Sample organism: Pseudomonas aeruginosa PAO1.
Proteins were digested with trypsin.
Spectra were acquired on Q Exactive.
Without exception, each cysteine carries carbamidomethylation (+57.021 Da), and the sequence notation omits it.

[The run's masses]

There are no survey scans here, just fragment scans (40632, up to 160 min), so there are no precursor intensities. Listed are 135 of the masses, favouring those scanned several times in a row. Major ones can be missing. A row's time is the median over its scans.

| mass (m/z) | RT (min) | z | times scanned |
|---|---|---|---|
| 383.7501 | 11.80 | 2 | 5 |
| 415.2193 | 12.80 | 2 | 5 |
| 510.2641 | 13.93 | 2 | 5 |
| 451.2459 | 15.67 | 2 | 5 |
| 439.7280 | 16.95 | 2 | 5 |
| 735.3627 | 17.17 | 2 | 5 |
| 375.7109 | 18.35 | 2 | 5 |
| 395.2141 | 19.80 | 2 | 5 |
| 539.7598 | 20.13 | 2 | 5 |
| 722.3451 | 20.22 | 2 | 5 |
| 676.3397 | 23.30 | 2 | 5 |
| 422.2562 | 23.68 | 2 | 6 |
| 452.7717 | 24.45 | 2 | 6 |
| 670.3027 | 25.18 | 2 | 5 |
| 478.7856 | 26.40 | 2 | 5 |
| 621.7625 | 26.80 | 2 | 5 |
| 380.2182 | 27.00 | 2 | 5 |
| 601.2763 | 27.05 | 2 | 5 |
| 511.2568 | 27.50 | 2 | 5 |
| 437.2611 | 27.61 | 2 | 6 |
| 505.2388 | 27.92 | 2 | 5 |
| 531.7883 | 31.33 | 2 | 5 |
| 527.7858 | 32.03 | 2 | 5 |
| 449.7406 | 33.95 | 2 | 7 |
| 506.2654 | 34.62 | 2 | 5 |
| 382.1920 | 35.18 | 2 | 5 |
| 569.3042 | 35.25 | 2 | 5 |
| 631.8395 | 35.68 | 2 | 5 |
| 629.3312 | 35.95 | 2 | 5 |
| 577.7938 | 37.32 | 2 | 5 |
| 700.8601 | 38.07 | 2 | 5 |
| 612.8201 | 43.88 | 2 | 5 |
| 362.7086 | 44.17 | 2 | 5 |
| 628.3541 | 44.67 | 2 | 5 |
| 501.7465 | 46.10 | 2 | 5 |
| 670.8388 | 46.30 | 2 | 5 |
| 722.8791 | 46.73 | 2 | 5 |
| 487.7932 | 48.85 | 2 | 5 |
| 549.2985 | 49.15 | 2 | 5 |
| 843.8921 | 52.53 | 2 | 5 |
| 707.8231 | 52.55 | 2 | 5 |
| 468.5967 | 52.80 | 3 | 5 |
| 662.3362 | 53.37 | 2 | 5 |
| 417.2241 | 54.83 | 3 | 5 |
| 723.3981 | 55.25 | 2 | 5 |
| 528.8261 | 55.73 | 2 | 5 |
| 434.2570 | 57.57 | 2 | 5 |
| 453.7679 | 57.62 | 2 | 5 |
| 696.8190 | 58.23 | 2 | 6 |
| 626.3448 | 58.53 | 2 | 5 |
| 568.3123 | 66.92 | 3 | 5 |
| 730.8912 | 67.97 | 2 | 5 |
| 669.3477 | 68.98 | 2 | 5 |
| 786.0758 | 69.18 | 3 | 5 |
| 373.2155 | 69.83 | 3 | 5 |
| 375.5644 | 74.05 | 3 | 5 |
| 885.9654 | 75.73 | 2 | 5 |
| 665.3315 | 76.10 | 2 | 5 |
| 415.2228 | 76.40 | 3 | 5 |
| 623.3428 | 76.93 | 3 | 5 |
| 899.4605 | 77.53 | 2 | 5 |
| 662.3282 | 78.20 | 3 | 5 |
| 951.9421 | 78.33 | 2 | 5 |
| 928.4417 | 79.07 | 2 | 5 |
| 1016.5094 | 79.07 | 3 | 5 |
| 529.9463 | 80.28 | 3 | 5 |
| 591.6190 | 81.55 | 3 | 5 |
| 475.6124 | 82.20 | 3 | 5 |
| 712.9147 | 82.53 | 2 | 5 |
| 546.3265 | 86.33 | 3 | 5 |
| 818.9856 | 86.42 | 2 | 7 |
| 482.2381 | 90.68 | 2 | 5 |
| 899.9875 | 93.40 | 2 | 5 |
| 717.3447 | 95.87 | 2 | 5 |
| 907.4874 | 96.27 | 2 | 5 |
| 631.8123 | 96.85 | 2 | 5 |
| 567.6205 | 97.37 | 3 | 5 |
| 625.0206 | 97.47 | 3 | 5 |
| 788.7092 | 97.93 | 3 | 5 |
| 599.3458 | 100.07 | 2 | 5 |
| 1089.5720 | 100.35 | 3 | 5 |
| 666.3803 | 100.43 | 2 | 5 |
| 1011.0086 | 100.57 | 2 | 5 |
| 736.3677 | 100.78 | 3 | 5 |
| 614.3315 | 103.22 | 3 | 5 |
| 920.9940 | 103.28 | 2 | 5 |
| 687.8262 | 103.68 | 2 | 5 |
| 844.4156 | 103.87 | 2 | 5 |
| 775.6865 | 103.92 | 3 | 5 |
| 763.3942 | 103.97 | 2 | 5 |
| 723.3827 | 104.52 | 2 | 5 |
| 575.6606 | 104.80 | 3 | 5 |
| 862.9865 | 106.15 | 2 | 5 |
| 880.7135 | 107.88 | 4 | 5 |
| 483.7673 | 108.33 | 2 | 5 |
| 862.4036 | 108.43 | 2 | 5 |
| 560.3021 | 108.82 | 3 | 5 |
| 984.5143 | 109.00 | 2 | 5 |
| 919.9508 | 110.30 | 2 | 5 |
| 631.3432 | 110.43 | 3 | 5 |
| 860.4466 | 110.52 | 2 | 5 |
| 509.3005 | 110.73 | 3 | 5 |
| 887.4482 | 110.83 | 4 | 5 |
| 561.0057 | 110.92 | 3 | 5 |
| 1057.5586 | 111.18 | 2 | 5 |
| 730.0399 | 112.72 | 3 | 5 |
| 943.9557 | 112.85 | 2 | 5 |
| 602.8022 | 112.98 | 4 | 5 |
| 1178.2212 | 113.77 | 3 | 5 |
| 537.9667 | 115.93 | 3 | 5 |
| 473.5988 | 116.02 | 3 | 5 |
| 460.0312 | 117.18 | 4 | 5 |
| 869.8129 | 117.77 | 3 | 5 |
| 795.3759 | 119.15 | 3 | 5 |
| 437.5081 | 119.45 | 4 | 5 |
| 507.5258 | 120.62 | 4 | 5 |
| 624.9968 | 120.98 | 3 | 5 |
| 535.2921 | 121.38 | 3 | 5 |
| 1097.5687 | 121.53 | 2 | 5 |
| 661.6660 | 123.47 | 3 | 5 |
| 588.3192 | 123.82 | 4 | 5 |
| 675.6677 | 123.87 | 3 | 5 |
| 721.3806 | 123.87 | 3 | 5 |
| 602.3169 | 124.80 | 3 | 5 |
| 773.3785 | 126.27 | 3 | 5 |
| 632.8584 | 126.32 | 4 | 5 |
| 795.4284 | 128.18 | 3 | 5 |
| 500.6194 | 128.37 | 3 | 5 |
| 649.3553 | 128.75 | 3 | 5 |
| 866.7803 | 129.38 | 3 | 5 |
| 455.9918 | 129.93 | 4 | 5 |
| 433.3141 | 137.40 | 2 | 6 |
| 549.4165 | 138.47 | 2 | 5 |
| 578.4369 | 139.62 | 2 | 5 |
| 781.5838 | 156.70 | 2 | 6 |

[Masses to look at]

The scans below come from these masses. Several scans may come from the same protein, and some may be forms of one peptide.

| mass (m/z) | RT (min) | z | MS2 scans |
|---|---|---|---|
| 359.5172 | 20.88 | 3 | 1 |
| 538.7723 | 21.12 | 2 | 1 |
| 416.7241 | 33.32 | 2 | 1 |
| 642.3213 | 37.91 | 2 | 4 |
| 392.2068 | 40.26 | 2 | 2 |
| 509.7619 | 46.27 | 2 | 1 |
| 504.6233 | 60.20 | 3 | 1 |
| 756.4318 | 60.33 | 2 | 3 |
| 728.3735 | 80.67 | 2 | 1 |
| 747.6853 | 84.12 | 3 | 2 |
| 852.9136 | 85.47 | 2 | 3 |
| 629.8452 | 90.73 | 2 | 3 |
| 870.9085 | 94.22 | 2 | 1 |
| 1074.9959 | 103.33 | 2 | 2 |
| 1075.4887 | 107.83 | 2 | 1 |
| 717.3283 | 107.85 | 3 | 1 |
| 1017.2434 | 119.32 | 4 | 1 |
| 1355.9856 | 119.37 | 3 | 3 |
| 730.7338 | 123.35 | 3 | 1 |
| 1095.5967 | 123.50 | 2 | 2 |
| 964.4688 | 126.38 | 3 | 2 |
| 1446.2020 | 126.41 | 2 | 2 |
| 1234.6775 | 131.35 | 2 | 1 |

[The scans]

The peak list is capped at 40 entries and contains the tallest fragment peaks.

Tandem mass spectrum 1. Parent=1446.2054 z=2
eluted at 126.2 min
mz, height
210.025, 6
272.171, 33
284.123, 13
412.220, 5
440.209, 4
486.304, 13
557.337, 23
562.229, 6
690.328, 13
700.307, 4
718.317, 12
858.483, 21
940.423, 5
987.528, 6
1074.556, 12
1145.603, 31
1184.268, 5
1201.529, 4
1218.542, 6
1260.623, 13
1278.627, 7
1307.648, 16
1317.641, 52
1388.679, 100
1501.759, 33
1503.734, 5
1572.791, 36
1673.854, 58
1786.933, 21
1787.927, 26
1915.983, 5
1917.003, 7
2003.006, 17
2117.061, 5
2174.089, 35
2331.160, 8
Labelled peaks:
272.17  y2 +PR
486.30  y4 +TL
557.34  y5 +A
858.48  y8 +GML
987.53  y9 +E
1074.56  y10 +S
1145.60  y11 +A
1260.62  y12 +D
1317.64  y13 +G
1388.68  y14 +A
1501.76  y15 +I
1572.79  y16 +A
1673.85  y17 +T
1786.93  y18 +I
1915.98  y19 +E
2003.01  y20 +S
2117.06  y21 +N
2174.09  y22 +G
1278.63  y26++
562.23  b5
718.32  b7 +GV
1218.54  b12
1503.73  b15 +TAI
700.31  b7-H2O
1201.53  b12-NH3
690.33  a7
284.12  int GPE
440.21  int PEGVG
1787.93  y18 isotope
Hits:
* FMGPEGVGNSEITAIAGDASEGMLATLPR 99%
From: Leucine-, isoleucine-, valine-, threonine-, and alanine-binding protein (braC, P21175)

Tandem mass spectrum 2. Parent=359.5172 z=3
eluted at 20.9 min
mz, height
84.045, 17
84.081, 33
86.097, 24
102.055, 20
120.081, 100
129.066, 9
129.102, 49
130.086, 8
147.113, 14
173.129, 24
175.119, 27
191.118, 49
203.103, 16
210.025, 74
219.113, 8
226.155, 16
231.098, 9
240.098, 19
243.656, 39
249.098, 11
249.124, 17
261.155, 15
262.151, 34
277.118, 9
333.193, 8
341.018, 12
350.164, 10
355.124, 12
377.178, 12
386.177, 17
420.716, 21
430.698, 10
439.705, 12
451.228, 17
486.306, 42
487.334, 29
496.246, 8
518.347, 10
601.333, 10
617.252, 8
Labelled peaks:
147.11  y1 +K
261.16  y2 +N
486.31  y4 +PK
243.66  y4++
601.33  y5 +D
219.11  b2 +AF
129.10  y1-H2O
130.09  y1-NH3
420.72  y7-H2O++
191.12  a2
84.05  E-H2O immonium
84.08  K-NH3 immonium
102.06  E immonium
120.08  F immonium
Hits:
* AFEQDPKNK 99%
From: Leucine-, isoleucine-, valine-, threonine-, and alanine-binding protein (braC, P21175)

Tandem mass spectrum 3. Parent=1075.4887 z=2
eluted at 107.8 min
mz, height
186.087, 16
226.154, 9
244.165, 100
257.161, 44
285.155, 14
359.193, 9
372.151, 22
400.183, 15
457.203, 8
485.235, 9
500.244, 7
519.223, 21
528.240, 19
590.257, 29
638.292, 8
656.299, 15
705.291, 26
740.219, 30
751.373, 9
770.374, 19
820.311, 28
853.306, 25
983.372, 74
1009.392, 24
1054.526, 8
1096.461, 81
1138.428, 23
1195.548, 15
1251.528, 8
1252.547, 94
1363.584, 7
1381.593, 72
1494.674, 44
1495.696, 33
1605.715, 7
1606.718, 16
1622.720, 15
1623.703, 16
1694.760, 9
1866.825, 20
Labelled peaks:
244.17  y2 +PK
359.19  y3 +D
519.22  y4 +C
590.26  y5 +A
705.29  y6 +D
820.31  y7 +D
983.37  y8 +Y
1096.46  y9 +I
1252.55  y11 +GV
1381.59  y12 +E
1494.67  y13 +L
1622.72  y14 +Q
186.09  b3 +AGG
285.16  b4 +V
400.18  b5 +N[Deamidated]
457.20  b6 +G
528.24  b7 +A
656.30  b8 +Q
226.15  y2-H2O
1363.58  y12-H2O
1605.72  y14-NH3
638.29  b8-H2O
751.37  b9-H2O
257.16  a4
500.24  a7
372.15  int N[Deamidated]GAQ
Hits:
* AGGVN[Deamidated]GAQLEGVIYDDACDPK 99%
From: Leucine-, isoleucine-, valine-, threonine-, and alanine-binding protein (braC, P21175)

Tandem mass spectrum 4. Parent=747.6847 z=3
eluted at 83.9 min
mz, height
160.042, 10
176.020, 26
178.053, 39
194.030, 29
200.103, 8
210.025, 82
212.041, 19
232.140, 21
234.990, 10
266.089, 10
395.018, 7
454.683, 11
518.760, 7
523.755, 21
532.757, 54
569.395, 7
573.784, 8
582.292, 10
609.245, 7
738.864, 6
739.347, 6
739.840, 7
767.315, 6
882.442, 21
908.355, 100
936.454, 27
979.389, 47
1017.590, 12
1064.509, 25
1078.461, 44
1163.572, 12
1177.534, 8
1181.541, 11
Labelled peaks:
232.14  y2 +GR
609.25  y5 +MMD
908.36  y8 +PSD
454.68  y8++
979.39  y9 +A
1078.46  y10 +V
1177.53  y11 +V
200.10  b2 +QA
936.45  b10
1064.51  b11 +Q
532.76  b11++
1163.57  b12 +V
582.29  b12++
523.76  b11-H2O++
573.78  b12-NH3++
Hits:
* QALSHAEAGAQVVAPSDMMDGR 90%
From: Delta-aminolevulinic acid dehydratase (hemB, Q59643)

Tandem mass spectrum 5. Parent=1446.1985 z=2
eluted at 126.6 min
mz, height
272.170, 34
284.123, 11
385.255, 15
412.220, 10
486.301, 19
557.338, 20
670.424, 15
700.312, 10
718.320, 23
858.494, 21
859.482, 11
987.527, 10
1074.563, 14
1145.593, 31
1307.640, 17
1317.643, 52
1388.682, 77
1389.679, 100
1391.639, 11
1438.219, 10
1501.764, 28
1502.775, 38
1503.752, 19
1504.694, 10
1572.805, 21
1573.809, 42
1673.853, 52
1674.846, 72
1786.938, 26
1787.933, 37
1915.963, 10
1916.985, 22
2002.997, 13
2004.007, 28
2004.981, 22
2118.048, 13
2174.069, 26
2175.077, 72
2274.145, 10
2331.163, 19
Same precursor as scan 1 and at about the same time. The peaks in common include that scan's y14, y15, y16, y17, y18, y19, y20 and y22.
Labelled peaks:
272.17  y2 +PR
385.26  y3 +L
486.30  y4 +T
557.34  y5 +A
670.42  y6 +L
858.49  y8 +GM
987.53  y9 +E
1074.56  y10 +S
1145.59  y11 +A
1317.64  y13 +GD
1388.68  y14 +A
1501.76  y15 +I
1572.81  y16 +A
1673.85  y17 +T
1786.94  y18 +I
1915.96  y19 +E
2003.00  y20 +S
2174.07  y22 +GN
718.32  b7
700.31  b7-H2O
284.12  int GPE
1389.68  y14 isotope
1502.78  y15 isotope
1674.85  y17 isotope
1787.93  y18 isotope
2004.01  y20 isotope
Hits:
* FMGPEGVGNSEITAIAGDASEGMLATLPR 99%
From: Leucine-, isoleucine-, valine-, threonine-, and alanine-binding protein (braC, P21175)

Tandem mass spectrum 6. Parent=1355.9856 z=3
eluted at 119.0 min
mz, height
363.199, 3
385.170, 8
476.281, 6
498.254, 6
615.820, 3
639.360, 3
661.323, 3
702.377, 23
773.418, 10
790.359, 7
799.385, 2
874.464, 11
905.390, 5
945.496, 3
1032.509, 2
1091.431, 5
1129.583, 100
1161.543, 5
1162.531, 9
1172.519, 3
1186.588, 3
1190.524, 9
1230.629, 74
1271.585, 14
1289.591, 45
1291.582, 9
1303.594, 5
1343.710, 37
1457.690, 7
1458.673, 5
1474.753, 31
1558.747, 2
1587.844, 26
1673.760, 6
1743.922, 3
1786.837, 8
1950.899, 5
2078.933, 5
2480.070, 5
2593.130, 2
Labelled peaks:
363.20  y3 +TSR
476.28  y4 +I
702.38  y6 +PE
773.42  y7 +A
874.46  y8 +T
945.50  y9 +A
1129.58  y11 +PS
1230.63  y12 +T
615.82  y12++
1343.71  y13 +I
1474.75  y14 +M
1587.84  y15 +L
1743.92  y17 +GV
639.36  b6
799.39  b7 +C
1161.54  b11
1289.59  b12 +Q
1457.69  b14 +PA
1558.75  b15 +T
1673.76  b16 +D
1786.84  b17 +I
2078.93  b19 +YE
1190.52  b22++ +DEG
1950.90  y37-H2O++
1271.59  b12-H2O
385.17  int PATD
498.25  int PATDI
Hits:
* FVVGHVCSSSTQPATDIYEDEGVLMITPSATAPEITSR 99%
From: Leucine-, isoleucine-, valine-, threonine-, and alanine-binding protein (braC, P21175)

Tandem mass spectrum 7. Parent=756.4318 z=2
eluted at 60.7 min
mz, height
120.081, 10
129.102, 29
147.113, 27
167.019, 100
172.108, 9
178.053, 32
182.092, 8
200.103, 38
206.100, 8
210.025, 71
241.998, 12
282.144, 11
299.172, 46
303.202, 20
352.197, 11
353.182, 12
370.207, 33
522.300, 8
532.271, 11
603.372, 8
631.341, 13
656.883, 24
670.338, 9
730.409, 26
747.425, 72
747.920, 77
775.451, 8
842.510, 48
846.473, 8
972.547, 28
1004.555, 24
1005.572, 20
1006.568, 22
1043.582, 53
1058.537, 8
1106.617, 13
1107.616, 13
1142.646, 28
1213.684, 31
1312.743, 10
Labelled peaks:
147.11  y1 +K
303.20  y3 +GV
532.27  y5 +ND
631.34  y6 +V
730.41  y7 +V
972.55  y9 +NK
1043.58  y10 +A
522.30  y10++
1142.65  y11 +V
1213.68  y12 +A
1312.74  y13 +V
656.88  y13++
200.10  b2 +QA
299.17  b3 +V
370.21  b4 +A
129.10  y1-H2O
182.09  b2-H2O
282.14  b3-NH3
352.20  b4-H2O
353.18  b4-NH3
172.11  a2
747.43  precursor-H2O++
747.92  precursor-NH3++
Hits:
* QAVAVANKVVNDGVK 99%
From: Leucine-, isoleucine-, valine-, threonine-, and alanine-binding protein (braC, P21175)

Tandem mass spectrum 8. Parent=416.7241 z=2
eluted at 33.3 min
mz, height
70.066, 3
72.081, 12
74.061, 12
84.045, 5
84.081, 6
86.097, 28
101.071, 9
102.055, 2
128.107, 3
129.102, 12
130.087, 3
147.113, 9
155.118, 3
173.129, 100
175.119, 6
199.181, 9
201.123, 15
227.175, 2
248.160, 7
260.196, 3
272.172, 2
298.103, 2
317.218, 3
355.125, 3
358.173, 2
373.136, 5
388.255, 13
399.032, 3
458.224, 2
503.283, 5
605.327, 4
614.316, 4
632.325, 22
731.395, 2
Labelled peaks:
147.11  y1 +K
260.20  y2 +I
317.22  y3 +G
388.26  y4 +A
503.28  y5 +D
632.33  y6 +E
731.40  y7 +V
201.12  b2 +TV
129.10  y1-H2O
130.09  y1-NH3
614.32  y6-H2O
74.06  a1
173.13  a2
373.14  int EDAG
72.08  V immonium
84.05  E-H2O immonium
84.08  K-NH3 immonium
86.10  L/I immonium
102.06  E immonium
Hits:
* TVEDAGIK 99%
From: Leucine-, isoleucine-, valine-, threonine-, and alanine-binding protein (braC, P21175)

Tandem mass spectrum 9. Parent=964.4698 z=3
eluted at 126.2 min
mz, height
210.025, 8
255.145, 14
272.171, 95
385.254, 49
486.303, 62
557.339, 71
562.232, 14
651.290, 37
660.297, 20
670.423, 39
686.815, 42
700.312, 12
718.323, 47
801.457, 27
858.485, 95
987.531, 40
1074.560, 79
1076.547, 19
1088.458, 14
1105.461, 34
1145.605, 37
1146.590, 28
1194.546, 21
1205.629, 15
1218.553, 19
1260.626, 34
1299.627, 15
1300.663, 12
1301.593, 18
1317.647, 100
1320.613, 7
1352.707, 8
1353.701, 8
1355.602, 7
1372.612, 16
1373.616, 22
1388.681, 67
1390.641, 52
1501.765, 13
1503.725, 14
Same neutral mass as scan 5, at another charge and at about the same time. Shared peaks include scan 5's y6, y8, y9, y10, y11, y13, y14 and y15.
Labelled peaks:
272.17  y2 +PR
385.25  y3 +L
486.30  y4 +T
557.34  y5 +A
670.42  y6 +L
801.46  y7 +M
858.49  y8 +G
987.53  y9 +E
1074.56  y10 +S
1145.61  y11 +A
1260.63  y12 +D
1317.65  y13 +G
1388.68  y14 +A
1501.77  y15 +I
562.23  b5
718.32  b7 +GV
1105.46  b11
1218.55  b12 +I
1390.64  b14 +TA
1503.73  b15 +I
255.15  y2-NH3
1299.63  y13-H2O
700.31  b7-H2O
1301.59  b13-H2O
1372.61  b14-H2O
1373.62  b14-H2O isotope
Hits:
* FMGPEGVGNSEITAIAGDASEGMLATLPR 99%
From: Leucine-, isoleucine-, valine-, threonine-, and alanine-binding protein (braC, P21175)

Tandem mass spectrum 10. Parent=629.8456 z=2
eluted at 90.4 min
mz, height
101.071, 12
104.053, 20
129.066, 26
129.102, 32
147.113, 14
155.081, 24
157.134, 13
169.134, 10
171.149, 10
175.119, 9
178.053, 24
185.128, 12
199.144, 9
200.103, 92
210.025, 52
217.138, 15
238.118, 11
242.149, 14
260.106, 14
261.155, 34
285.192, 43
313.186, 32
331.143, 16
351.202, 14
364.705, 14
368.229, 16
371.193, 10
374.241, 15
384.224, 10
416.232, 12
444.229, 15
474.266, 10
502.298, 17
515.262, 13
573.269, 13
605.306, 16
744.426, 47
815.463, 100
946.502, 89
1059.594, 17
Labelled peaks:
147.11  y1 +K
261.16  y2 +N
374.24  y3 +I
502.30  y4 +Q
744.43  y6 +IE
815.46  y7 +A
946.50  y8 +M
1059.59  y9 +L
129.07  b2 +AG
200.10  b3 +A
313.19  b4 +L
444.23  b5 +M
515.26  b6 +A
129.10  y1-H2O
101.07  a2
285.19  a4
416.23  a5
157.13  int AL-CO
185.13  int AL
242.15  int QI
371.19  int IEQ
104.05  M immonium
Hits:
* AGALMAIEQINK 99%
From: Leucine-, isoleucine-, valine-, threonine-, and alanine-binding protein (braC, P21175)

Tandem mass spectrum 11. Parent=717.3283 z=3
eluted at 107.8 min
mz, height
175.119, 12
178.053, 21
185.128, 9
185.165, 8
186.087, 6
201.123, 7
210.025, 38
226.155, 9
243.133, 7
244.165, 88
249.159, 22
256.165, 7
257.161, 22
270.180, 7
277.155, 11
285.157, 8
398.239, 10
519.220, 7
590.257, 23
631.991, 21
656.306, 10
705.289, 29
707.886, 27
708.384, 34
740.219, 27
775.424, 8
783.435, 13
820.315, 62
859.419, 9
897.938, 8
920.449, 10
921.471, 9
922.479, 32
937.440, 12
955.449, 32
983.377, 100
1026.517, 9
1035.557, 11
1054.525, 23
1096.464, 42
The same neutral mass as scan 3, at another charge and at about the same time. Recurring here: that scan's b8, y2, y4, y5, y6, y7, y8 and y9.
Labelled peaks:
244.17  y2 +PK
519.22  y4 +CD
590.26  y5 +A
705.29  y6 +D
820.32  y7 +D
983.38  y8 +Y
1096.46  y9 +I
186.09  b3 +AGG
285.16  b4 +V
656.31  b8
955.45  b11 +LEG
1054.53  b12 +V
226.16  y2-H2O
937.44  b11-H2O
257.16  a4
1026.52  a12
243.13  int LE
249.16  int IY-CO
270.18  int GVI
277.16  int IY
Hits:
* AGGVN[Deamidated]GAQLEGVIYDDACDPK 90%
From: Leucine-, isoleucine-, valine-, threonine-, and alanine-binding protein (braC, P21175)

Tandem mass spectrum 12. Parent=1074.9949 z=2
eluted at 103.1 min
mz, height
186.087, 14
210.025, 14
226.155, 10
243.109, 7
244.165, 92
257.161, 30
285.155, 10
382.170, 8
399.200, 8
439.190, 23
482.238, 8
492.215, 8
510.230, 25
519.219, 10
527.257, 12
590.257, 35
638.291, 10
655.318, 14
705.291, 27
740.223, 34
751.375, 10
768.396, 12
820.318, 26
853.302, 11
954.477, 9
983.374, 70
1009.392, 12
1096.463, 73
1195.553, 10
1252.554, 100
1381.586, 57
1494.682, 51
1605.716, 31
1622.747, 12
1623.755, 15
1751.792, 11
Relative to scan 3, this peptide measures about 0.99 Da lighter. The peaks in common include scan 3's y6, y7, y8, y9, y11, y12, y13 and y14. Shifted by that mass: that scan's b5 to 399.20, b7 to 527.26, b8 to 655.32.
Labelled peaks:
244.17  y2 +PK
519.22  y4 +CD
590.26  y5 +A
705.29  y6 +D
820.32  y7 +D
983.37  y8 +Y
1096.46  y9 +I
1195.55  y10 +V
1252.55  y11 +G
1381.59  y12 +E
1494.68  y13 +L
1622.75  y14 +Q
186.09  b3 +AGG
285.16  b4 +V
399.20  b5 +N
527.26  b7 +GA
655.32  b8 +Q
768.40  b9 +L
954.48  b11 +EG
226.16  y2-H2O
1605.72  y14-NH3
382.17  b5-NH3
439.19  b6-NH3
510.23  b7-NH3
638.29  b8-NH3
751.38  b9-NH3
257.16  a4
243.11  int NGA
1623.76  y14 isotope
Hits:
* AGGVNGAQLEGVIYDDACDPK 99%
From: Leucine-, isoleucine-, valine-, threonine-, and alanine-binding protein (braC, P21175)

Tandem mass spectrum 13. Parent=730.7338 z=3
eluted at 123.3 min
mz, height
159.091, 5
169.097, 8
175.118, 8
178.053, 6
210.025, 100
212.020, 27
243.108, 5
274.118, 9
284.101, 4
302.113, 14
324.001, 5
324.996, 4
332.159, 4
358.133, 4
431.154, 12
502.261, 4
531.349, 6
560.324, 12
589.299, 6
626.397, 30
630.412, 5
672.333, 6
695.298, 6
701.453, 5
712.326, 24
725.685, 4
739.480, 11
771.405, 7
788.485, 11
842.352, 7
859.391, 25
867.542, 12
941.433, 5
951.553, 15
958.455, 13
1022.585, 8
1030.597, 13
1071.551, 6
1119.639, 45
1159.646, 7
Labelled peaks:
531.35  y5
630.41  y6 +V
701.45  y7 +A
788.49  y8 +S
951.55  y9 +Y
1022.59  y10 +A
1119.64  y11 +P
560.32  y11++
243.11  b2 +NQ
358.13  b3 +D
712.33  b7
859.39  b8 +F
958.46  b9 +V
1071.55  b10 +L
695.30  b7-NH3
941.43  b9-NH3
332.16  int PAY
589.30  int PAYSAV
Hits:
* NQDPSGIFVLPAYSAVTVIAK 99%
From: Leucine-, isoleucine-, valine-, threonine-, and alanine-binding protein (braC, P21175)

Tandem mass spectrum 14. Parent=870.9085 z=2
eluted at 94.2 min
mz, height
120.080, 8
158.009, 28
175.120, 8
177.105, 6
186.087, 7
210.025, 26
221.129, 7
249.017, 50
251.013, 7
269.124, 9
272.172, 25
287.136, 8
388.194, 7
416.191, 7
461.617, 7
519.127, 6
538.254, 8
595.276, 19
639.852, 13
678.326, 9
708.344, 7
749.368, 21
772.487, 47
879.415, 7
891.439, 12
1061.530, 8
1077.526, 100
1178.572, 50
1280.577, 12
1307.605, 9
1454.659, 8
Labelled peaks:
538.25  y4
595.28  y5 +G
708.34  y6 +L
879.42  y8 +GN
1077.53  y10 +PT
1178.57  y11 +T
1307.61  y12 +E
1454.66  y13 +F
186.09  b2 +AN
287.14  b3 +T
269.12  b3-H2O
416.19  b4-H2O
120.08  F immonium
Hits:
* ANTFETPTGNLGFDEK 99%
From: Leucine-, isoleucine-, valine-, threonine-, and alanine-binding protein (braC, P21175)

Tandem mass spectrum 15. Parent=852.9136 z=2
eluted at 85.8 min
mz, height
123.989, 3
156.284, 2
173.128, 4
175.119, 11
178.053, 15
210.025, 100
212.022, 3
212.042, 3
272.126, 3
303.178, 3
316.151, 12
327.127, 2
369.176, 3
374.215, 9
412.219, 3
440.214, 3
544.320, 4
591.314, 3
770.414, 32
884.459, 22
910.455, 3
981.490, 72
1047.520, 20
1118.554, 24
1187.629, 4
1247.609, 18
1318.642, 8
Labelled peaks:
175.12  y1 +R
303.18  y2 +Q
374.22  y3 +A
544.32  y5 +GI
770.41  y7 +PE
884.46  y8 +N
1047.52  y9 +Y
1118.55  y10 +A
1247.61  y11 +E
1318.64  y12 +A
316.15  b3 +SLD
369.18  b4-H2O
440.21  b5-H2O
173.13  a2
272.13  int AAE
Hits:
* SLDAAEAYNPEGIAQR 99%
From: Delta-aminolevulinic acid dehydratase (hemB, Q59643)

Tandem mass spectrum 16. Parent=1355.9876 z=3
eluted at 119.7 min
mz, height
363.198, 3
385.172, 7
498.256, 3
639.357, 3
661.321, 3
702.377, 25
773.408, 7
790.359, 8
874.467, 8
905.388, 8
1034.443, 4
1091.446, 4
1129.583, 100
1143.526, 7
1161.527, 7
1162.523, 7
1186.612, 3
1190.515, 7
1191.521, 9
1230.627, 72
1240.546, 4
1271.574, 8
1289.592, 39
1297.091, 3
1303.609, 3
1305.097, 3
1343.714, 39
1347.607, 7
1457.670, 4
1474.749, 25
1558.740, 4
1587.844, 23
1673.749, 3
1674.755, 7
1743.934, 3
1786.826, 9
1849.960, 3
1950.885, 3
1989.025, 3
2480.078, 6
The same precursor as scan 6. Recurring here: scan 6's y7, y8, y11, y12, y13, y14, y15 and y17.
Labelled peaks:
363.20  y3 +TSR
702.38  y6 +PEI
773.41  y7 +A
874.47  y8 +T
1129.58  y11 +PSA
1230.63  y12 +T
1343.71  y13 +I
1474.75  y14 +M
1587.84  y15 +L
1743.93  y17 +GV
639.36  b6
1161.53  b11
1289.59  b12 +Q
1457.67  b14 +PA
1558.74  b15 +T
1673.75  b16 +D
1786.83  b17 +I
1190.52  b22++
1143.53  b11-H2O
1271.57  b12-H2O
385.17  int PATD
498.26  int PATDI
661.32  int PATDIY
1162.52  b11 isotope
Hits:
* FVVGHVCSSSTQPATDIYEDEGVLMITPSATAPEITSR 90%
From: Leucine-, isoleucine-, valine-, threonine-, and alanine-binding protein (braC, P21175)

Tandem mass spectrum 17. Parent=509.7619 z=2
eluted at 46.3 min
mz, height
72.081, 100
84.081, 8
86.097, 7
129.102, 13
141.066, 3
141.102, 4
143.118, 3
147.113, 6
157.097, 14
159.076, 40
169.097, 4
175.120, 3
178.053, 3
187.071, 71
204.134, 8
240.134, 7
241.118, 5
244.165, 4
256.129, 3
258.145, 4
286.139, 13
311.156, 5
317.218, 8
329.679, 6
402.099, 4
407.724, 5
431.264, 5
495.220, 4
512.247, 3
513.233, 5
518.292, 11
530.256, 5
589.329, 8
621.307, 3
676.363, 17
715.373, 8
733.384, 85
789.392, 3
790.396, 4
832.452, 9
Labelled peaks:
147.11  y1 +K
204.13  y2 +G
317.22  y3 +L
431.26  y4 +N
518.29  y5 +S
589.33  y6 +A
676.36  y7 +S
733.38  y8 +G
832.45  y9 +V
187.07  b2 +DA
286.14  b3 +V
129.10  y1-H2O
329.68  y7-H2O++
715.37  y8-H2O
407.72  y9-H2O++
159.08  a2
258.15  a3
157.10  int VG
72.08  V immonium
84.08  K-NH3 immonium
86.10  L/I immonium
Hits:
* DAVGSASNLGK 99%
From: Delta-aminolevulinic acid dehydratase (hemB, Q59643)

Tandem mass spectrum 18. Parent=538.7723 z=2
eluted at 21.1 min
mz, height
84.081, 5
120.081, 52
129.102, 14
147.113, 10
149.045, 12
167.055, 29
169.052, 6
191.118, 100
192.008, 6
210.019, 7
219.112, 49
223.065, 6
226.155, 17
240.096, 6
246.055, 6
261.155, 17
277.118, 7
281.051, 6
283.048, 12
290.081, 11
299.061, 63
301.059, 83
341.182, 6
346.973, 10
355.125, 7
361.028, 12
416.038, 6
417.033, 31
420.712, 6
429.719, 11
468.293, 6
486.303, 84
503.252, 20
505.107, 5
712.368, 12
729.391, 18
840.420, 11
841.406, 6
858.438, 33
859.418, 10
The same neutral mass as scan 2, at another charge and at about the same time. The peaks in common include scan 2's b2, y1, y2 and y4.
Labelled peaks:
147.11  y1 +K
261.16  y2 +N
486.30  y4 +PK
729.39  y6 +QD
858.44  y7 +E
429.72  y7++
503.25  y8++ +F
219.11  b2 +AF
129.10  y1-H2O
468.29  y4-H2O
712.37  y6-NH3
840.42  y7-H2O
841.41  y7-NH3
420.71  y7-H2O++
191.12  a2
226.16  int PK
277.12  int FE
341.18  int DPK
84.08  K-NH3 immonium
120.08  F immonium
Hits:
* AFEQDPKNK 99%
From: Leucine-, isoleucine-, valine-, threonine-, and alanine-binding protein (braC, P21175)

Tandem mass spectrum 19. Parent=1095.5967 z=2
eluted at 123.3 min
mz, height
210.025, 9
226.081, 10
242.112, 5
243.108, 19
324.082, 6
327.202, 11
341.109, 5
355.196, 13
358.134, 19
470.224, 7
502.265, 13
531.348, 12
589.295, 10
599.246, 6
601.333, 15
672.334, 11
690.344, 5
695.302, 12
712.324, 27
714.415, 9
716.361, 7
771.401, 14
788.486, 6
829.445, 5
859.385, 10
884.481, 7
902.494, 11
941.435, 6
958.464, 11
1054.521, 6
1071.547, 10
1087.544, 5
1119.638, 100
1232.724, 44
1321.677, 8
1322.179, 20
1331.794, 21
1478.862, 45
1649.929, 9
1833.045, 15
Same neutral mass as scan 13, at another charge and at about the same time. Recurring here: scan 13's b3, b7, b8, b9, b10, y5, y8 and y11.
Labelled peaks:
531.35  y5
788.49  y8 +SAV
1119.64  y11 +PAY
1232.72  y12 +L
1331.79  y13 +V
1478.86  y14 +F
1833.05  y18
243.11  b2 +NQ
358.13  b3 +D
599.25  b6 +PSG
712.32  b7 +I
859.39  b8 +F
958.46  b9 +V
1071.55  b10 +L
226.08  b2-NH3
341.11  b3-NH3
695.30  b7-NH3
941.44  b9-NH3
1054.52  b10-NH3
242.11  int PSG
355.20  int PSGI
502.27  int PSGIF
589.30  int PAYSAV
601.33  int PSGIFV
Hits:
* NQDPSGIFVLPAYSAVTVIAK 90%
From: Leucine-, isoleucine-, valine-, threonine-, and alanine-binding protein (braC, P21175)

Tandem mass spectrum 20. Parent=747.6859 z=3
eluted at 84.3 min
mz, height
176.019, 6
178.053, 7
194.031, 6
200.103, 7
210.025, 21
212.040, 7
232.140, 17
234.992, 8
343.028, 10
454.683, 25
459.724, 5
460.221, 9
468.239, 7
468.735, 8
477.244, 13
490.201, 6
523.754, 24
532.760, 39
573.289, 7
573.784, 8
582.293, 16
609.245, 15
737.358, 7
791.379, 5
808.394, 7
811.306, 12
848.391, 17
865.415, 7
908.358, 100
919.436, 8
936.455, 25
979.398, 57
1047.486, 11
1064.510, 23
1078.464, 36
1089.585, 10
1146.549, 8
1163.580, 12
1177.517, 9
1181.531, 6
The same precursor as scan 4 and at about the same time. The peaks in common include scan 4's b12, b12++, y2, y5, y8, y8++, y9 and y10.
Labelled peaks:
232.14  y2 +GR
609.25  y5 +MMD
811.31  y7 +SD
908.36  y8 +P
454.68  y8++
979.40  y9 +A
490.20  y9++
1078.46  y10 +V
200.10  b2 +QA
737.36  b7
808.39  b8 +A
865.42  b9 +G
936.46  b10 +A
468.74  b10++
1064.51  b11 +Q
532.76  b11++
1163.58  b12 +V
582.29  b12++
848.39  b9-NH3
459.72  b10-H2O++
460.22  b10-NH3++
1047.49  b11-NH3
523.75  b11-H2O++
1146.55  b12-NH3
573.29  b12-H2O++
573.78  b12-NH3++
Hits:
* QALSHAEAGAQVVAPSDMMDGR 99%
From: Delta-aminolevulinic acid dehydratase (hemB, Q59643)

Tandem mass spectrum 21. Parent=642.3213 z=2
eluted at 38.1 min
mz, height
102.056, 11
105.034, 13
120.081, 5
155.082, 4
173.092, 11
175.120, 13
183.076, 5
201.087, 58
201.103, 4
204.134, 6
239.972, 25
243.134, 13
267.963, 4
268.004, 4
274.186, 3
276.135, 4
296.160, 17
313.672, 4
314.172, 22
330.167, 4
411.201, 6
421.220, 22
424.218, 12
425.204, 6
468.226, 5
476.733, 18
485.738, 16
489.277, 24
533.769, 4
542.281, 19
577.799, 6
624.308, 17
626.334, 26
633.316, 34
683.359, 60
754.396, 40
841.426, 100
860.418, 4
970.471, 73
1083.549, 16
Labelled peaks:
175.12  y1 +R
274.19  y2 +V
489.28  y4 +TN
626.33  y5 +H
683.36  y6 +G
754.40  y7 +A
841.43  y8 +S
421.22  y8++
970.47  y9 +E
485.74  y9++
1083.55  y10 +L
542.28  y10++
577.80  y11++ +A
201.09  b2 +EA
314.17  b3 +L
476.73  y9-H2O++
533.77  y10-NH3++
183.08  b2-H2O
296.16  b3-H2O
425.20  b4-H2O
102.06  a1
173.09  a2
633.32  precursor-H2O++
243.13  int LE
330.17  int LES
Hits:
* EALESAGHTNVR 99%
From: Delta-aminolevulinic acid dehydratase (hemB, Q59643)

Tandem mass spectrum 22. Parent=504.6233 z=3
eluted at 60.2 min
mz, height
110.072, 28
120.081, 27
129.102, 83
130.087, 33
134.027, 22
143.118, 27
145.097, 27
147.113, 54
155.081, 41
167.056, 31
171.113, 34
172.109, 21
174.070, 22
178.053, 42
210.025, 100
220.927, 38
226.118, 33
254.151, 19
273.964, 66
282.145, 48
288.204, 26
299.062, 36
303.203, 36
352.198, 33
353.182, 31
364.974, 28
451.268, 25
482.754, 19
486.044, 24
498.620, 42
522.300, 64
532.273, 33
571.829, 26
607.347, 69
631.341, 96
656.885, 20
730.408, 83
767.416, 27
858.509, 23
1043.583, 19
The same neutral mass as scan 7, in a different charge state and at about the same time. Shared peaks include that scan's y1, y3, y5, y6, y7, y10, y10++ and y13++.
Labelled peaks:
147.11  y1 +K
303.20  y3 +GV
532.27  y5 +ND
631.34  y6 +V
730.41  y7 +V
858.51  y8 +K
1043.58  y10 +AN
522.30  y10++
571.83  y11++ +V
607.35  y12++ +A
656.89  y13++ +V
129.10  y1-H2O
130.09  y1-NH3
282.15  b3-NH3
352.20  b4-H2O
353.18  b4-NH3
451.27  b5-H2O
172.11  a2
498.62  precursor-H2O+++
143.12  int AV-CO
171.11  int AV
Hits:
* QAVAVANKVVNDGVK 99%
From: Leucine-, isoleucine-, valine-, threonine-, and alanine-binding protein (braC, P21175)

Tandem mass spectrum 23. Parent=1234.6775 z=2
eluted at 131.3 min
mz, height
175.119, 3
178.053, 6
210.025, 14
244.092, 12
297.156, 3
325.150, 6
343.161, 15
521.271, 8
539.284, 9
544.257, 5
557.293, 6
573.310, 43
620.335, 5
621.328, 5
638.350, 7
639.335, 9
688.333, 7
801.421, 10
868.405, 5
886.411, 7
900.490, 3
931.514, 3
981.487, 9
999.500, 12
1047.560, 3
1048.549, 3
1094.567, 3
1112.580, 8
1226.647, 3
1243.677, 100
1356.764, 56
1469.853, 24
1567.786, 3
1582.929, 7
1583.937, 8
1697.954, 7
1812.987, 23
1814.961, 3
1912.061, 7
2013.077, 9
Labelled peaks:
175.12  y1 +R
573.31  y5
688.33  y6 +D
801.42  y7 +L
900.49  y8 +V
1047.56  y9 +F
1243.68  y11 +PV
1356.76  y12 +L
1469.85  y13 +I
1582.93  y14 +L
1697.95  y15 +D
1812.99  y16 +D
1912.06  y17 +V
2013.08  y18 +T
244.09  b2 +EN
343.16  b3 +V
557.29  b5 +LT
886.41  b8 +VDD
999.50  b9 +L
1112.58  b10 +I
1226.65  y11-NH3
325.15  b3-H2O
539.28  b5-H2O
638.35  b6-H2O
639.34  b6-NH3
868.41  b8-H2O
981.49  b9-H2O
1094.57  b10-H2O
1583.94  y14 isotope
Hits:
* ENVLTVDDLILPVFVLDGVNQR 99%
From: Delta-aminolevulinic acid dehydratase (hemB, Q59643)

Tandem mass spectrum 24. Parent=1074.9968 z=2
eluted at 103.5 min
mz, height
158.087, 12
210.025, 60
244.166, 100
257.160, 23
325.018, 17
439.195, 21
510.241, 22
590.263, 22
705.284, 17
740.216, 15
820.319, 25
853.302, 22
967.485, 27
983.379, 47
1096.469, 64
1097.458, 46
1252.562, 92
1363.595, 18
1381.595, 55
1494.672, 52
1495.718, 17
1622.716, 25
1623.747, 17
Same precursor as scan 12 and at about the same time. The peaks in common include scan 12's y6, y7, y8, y9, y11, y12, y13 and y14.
Labelled peaks:
244.17  y2 +PK
590.26  y5 +ACD
705.28  y6 +D
820.32  y7 +D
983.38  y8 +Y
1096.47  y9 +I
1252.56  y11 +GV
1381.60  y12 +E
1494.67  y13 +L
1622.72  y14 +Q
1363.60  y12-H2O
439.20  b6-NH3
510.24  b7-NH3
Hits:
* AGGVNGAQLEGVIYDDACDPK 99%
From: Leucine-, isoleucine-, valine-, threonine-, and alanine-binding protein (braC, P21175)

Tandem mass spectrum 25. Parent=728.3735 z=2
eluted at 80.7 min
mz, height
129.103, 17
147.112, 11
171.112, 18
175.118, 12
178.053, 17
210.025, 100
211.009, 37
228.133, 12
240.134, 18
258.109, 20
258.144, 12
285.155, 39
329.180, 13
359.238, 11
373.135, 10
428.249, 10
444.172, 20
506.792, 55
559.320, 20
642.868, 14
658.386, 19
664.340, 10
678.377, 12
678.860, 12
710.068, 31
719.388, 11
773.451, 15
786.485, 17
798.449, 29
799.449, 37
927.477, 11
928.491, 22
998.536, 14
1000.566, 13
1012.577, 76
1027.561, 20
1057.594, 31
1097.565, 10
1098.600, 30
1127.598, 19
Labelled peaks:
175.12  y1 +R
359.24  y3 +AL
559.32  y5 +AE
658.39  y6 +V
786.49  y7 +K
1012.58  y9 +PE
506.79  y9++
1127.60  y10 +D
664.34  y12++ +EA
258.11  b3 +AGE
444.17  b5 +AD
373.14  int GEAD
428.25  int EKVA
Hits:
* AGEADPEKVAEALR 99%
From: Leucine-, isoleucine-, valine-, threonine-, and alanine-binding protein (braC, P21175)

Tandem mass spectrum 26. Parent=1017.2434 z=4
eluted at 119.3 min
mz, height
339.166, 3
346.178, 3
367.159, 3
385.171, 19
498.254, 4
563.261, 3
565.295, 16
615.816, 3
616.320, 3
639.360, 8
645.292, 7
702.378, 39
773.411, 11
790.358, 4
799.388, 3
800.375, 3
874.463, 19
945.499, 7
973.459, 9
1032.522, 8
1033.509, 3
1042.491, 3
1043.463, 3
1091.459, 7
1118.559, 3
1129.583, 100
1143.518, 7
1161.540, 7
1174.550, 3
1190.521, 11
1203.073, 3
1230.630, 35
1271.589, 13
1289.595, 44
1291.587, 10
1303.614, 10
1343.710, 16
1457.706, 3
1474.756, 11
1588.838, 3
Same neutral mass as scan 16, in a different charge state and at about the same time. The peaks in common include that scan's b22++, y6, y7, y8, y11, y12, y13 and y14.
Labelled peaks:
702.38  y6
773.41  y7 +A
874.46  y8 +T
945.50  y9 +A
1032.52  y10 +S
1129.58  y11 +P
565.30  y11++
1230.63  y12 +T
615.82  y12++
1343.71  y13 +I
1474.76  y14 +M
639.36  b6
799.39  b7 +C
973.46  b9 +SS
1161.54  b11 +ST
1289.60  b12 +Q
645.29  b12++
1190.52  b22++
1042.49  b10-H2O
1143.52  b11-H2O
1271.59  b12-H2O
346.18  int MIT
385.17  int PATD
498.25  int PATDI
616.32  y12++ isotope
Hits:
* FVVGHVCSSSTQPATDIYEDEGVLMITPSATAPEITSR 90%
From: Leucine-, isoleucine-, valine-, threonine-, and alanine-binding protein (braC, P21175)

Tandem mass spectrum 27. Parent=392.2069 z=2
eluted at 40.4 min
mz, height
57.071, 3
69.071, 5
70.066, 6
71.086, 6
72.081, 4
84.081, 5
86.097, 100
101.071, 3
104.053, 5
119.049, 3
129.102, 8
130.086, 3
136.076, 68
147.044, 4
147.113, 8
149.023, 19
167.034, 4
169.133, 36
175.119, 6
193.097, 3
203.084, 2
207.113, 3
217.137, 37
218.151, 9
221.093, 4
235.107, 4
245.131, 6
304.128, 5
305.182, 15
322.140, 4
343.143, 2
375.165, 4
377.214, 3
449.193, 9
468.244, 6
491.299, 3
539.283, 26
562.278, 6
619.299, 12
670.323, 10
Labelled peaks:
147.11  y1 +K
218.15  y2 +A
305.18  y3 +S
468.24  y4 +Y
539.28  y5 +A
670.32  y6 +M
245.13  b2 +IM
129.10  y1-H2O
130.09  y1-NH3
217.14  a2
203.08  int MA
207.11  int AY-CO
235.11  int AY
304.13  int AYS-H2O
322.14  int AYS
84.08  K-NH3 immonium
86.10  L/I immonium
104.05  M immonium
136.08  Y immonium
Hits:
* IMAYSAK 99%
From: Delta-aminolevulinic acid dehydratase (hemB, Q59643)

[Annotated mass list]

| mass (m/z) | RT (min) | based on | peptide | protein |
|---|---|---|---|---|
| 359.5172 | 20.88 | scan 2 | AFEQDPKNK | braC |
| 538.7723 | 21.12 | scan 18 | AFEQDPKNK | braC |
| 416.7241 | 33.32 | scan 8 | TVEDAGIK | braC |
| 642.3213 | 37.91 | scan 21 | EALESAGHTNVR | hemB |
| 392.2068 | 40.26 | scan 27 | IMAYSAK | hemB |
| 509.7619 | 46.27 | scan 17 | DAVGSASNLGK | hemB |
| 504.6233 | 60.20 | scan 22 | QAVAVANKVVNDGVK | braC |
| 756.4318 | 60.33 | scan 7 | QAVAVANKVVNDGVK | braC |
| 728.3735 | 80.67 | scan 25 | AGEADPEKVAEALR | braC |
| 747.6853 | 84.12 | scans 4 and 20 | QALSHAEAGAQVVAPSDMMDGR | hemB |
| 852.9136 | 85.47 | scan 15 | SLDAAEAYNPEGIAQR | hemB |
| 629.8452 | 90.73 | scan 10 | AGALMAIEQINK | braC |
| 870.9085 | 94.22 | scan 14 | ANTFETPTGNLGFDEK | braC |
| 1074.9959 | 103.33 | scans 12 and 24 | AGGVNGAQLEGVIYDDACDPK | braC |
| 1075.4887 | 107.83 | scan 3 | AGGVN[Deamidated]GAQLEGVIYDDACDPK | braC |
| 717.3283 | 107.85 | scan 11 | AGGVN[Deamidated]GAQLEGVIYDDACDPK | braC |
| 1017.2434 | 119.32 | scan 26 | FVVGHVCSSSTQPATDIYEDEGVLMITPSATAPEITSR | braC |
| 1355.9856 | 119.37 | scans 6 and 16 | FVVGHVCSSSTQPATDIYEDEGVLMITPSATAPEITSR | braC |
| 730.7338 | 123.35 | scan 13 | NQDPSGIFVLPAYSAVTVIAK | braC |
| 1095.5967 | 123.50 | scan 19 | NQDPSGIFVLPAYSAVTVIAK | braC |
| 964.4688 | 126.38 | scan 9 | FMGPEGVGNSEITAIAGDASEGMLATLPR | braC |
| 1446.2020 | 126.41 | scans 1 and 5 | FMGPEGVGNSEITAIAGDASEGMLATLPR | braC |
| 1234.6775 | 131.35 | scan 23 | ENVLTVDDLILPVFVLDGVNQR | hemB |

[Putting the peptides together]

- Scans 1, 2, 3, 5, 6, 7, 8, 9, 10, 11, 12, 13, 14, 16, 18, 19, 22, 24, 25 and 26: 10 peptides of Leucine-, isoleucine-, valine-, threonine-, and alanine-binding protein (braC, P21175). These scans cover residues 51-136, 188-195, 249-286, 296-316 and 321-350 of its 373 residues.
- Scans 4, 15, 17, 20, 21, 23 and 27: 6 peptides of Delta-aminolevulinic acid dehydratase (hemB, Q59643). These scans cover residues 30-51, 95-110, 160-181, 187-205 and 216-226 of its 337 residues.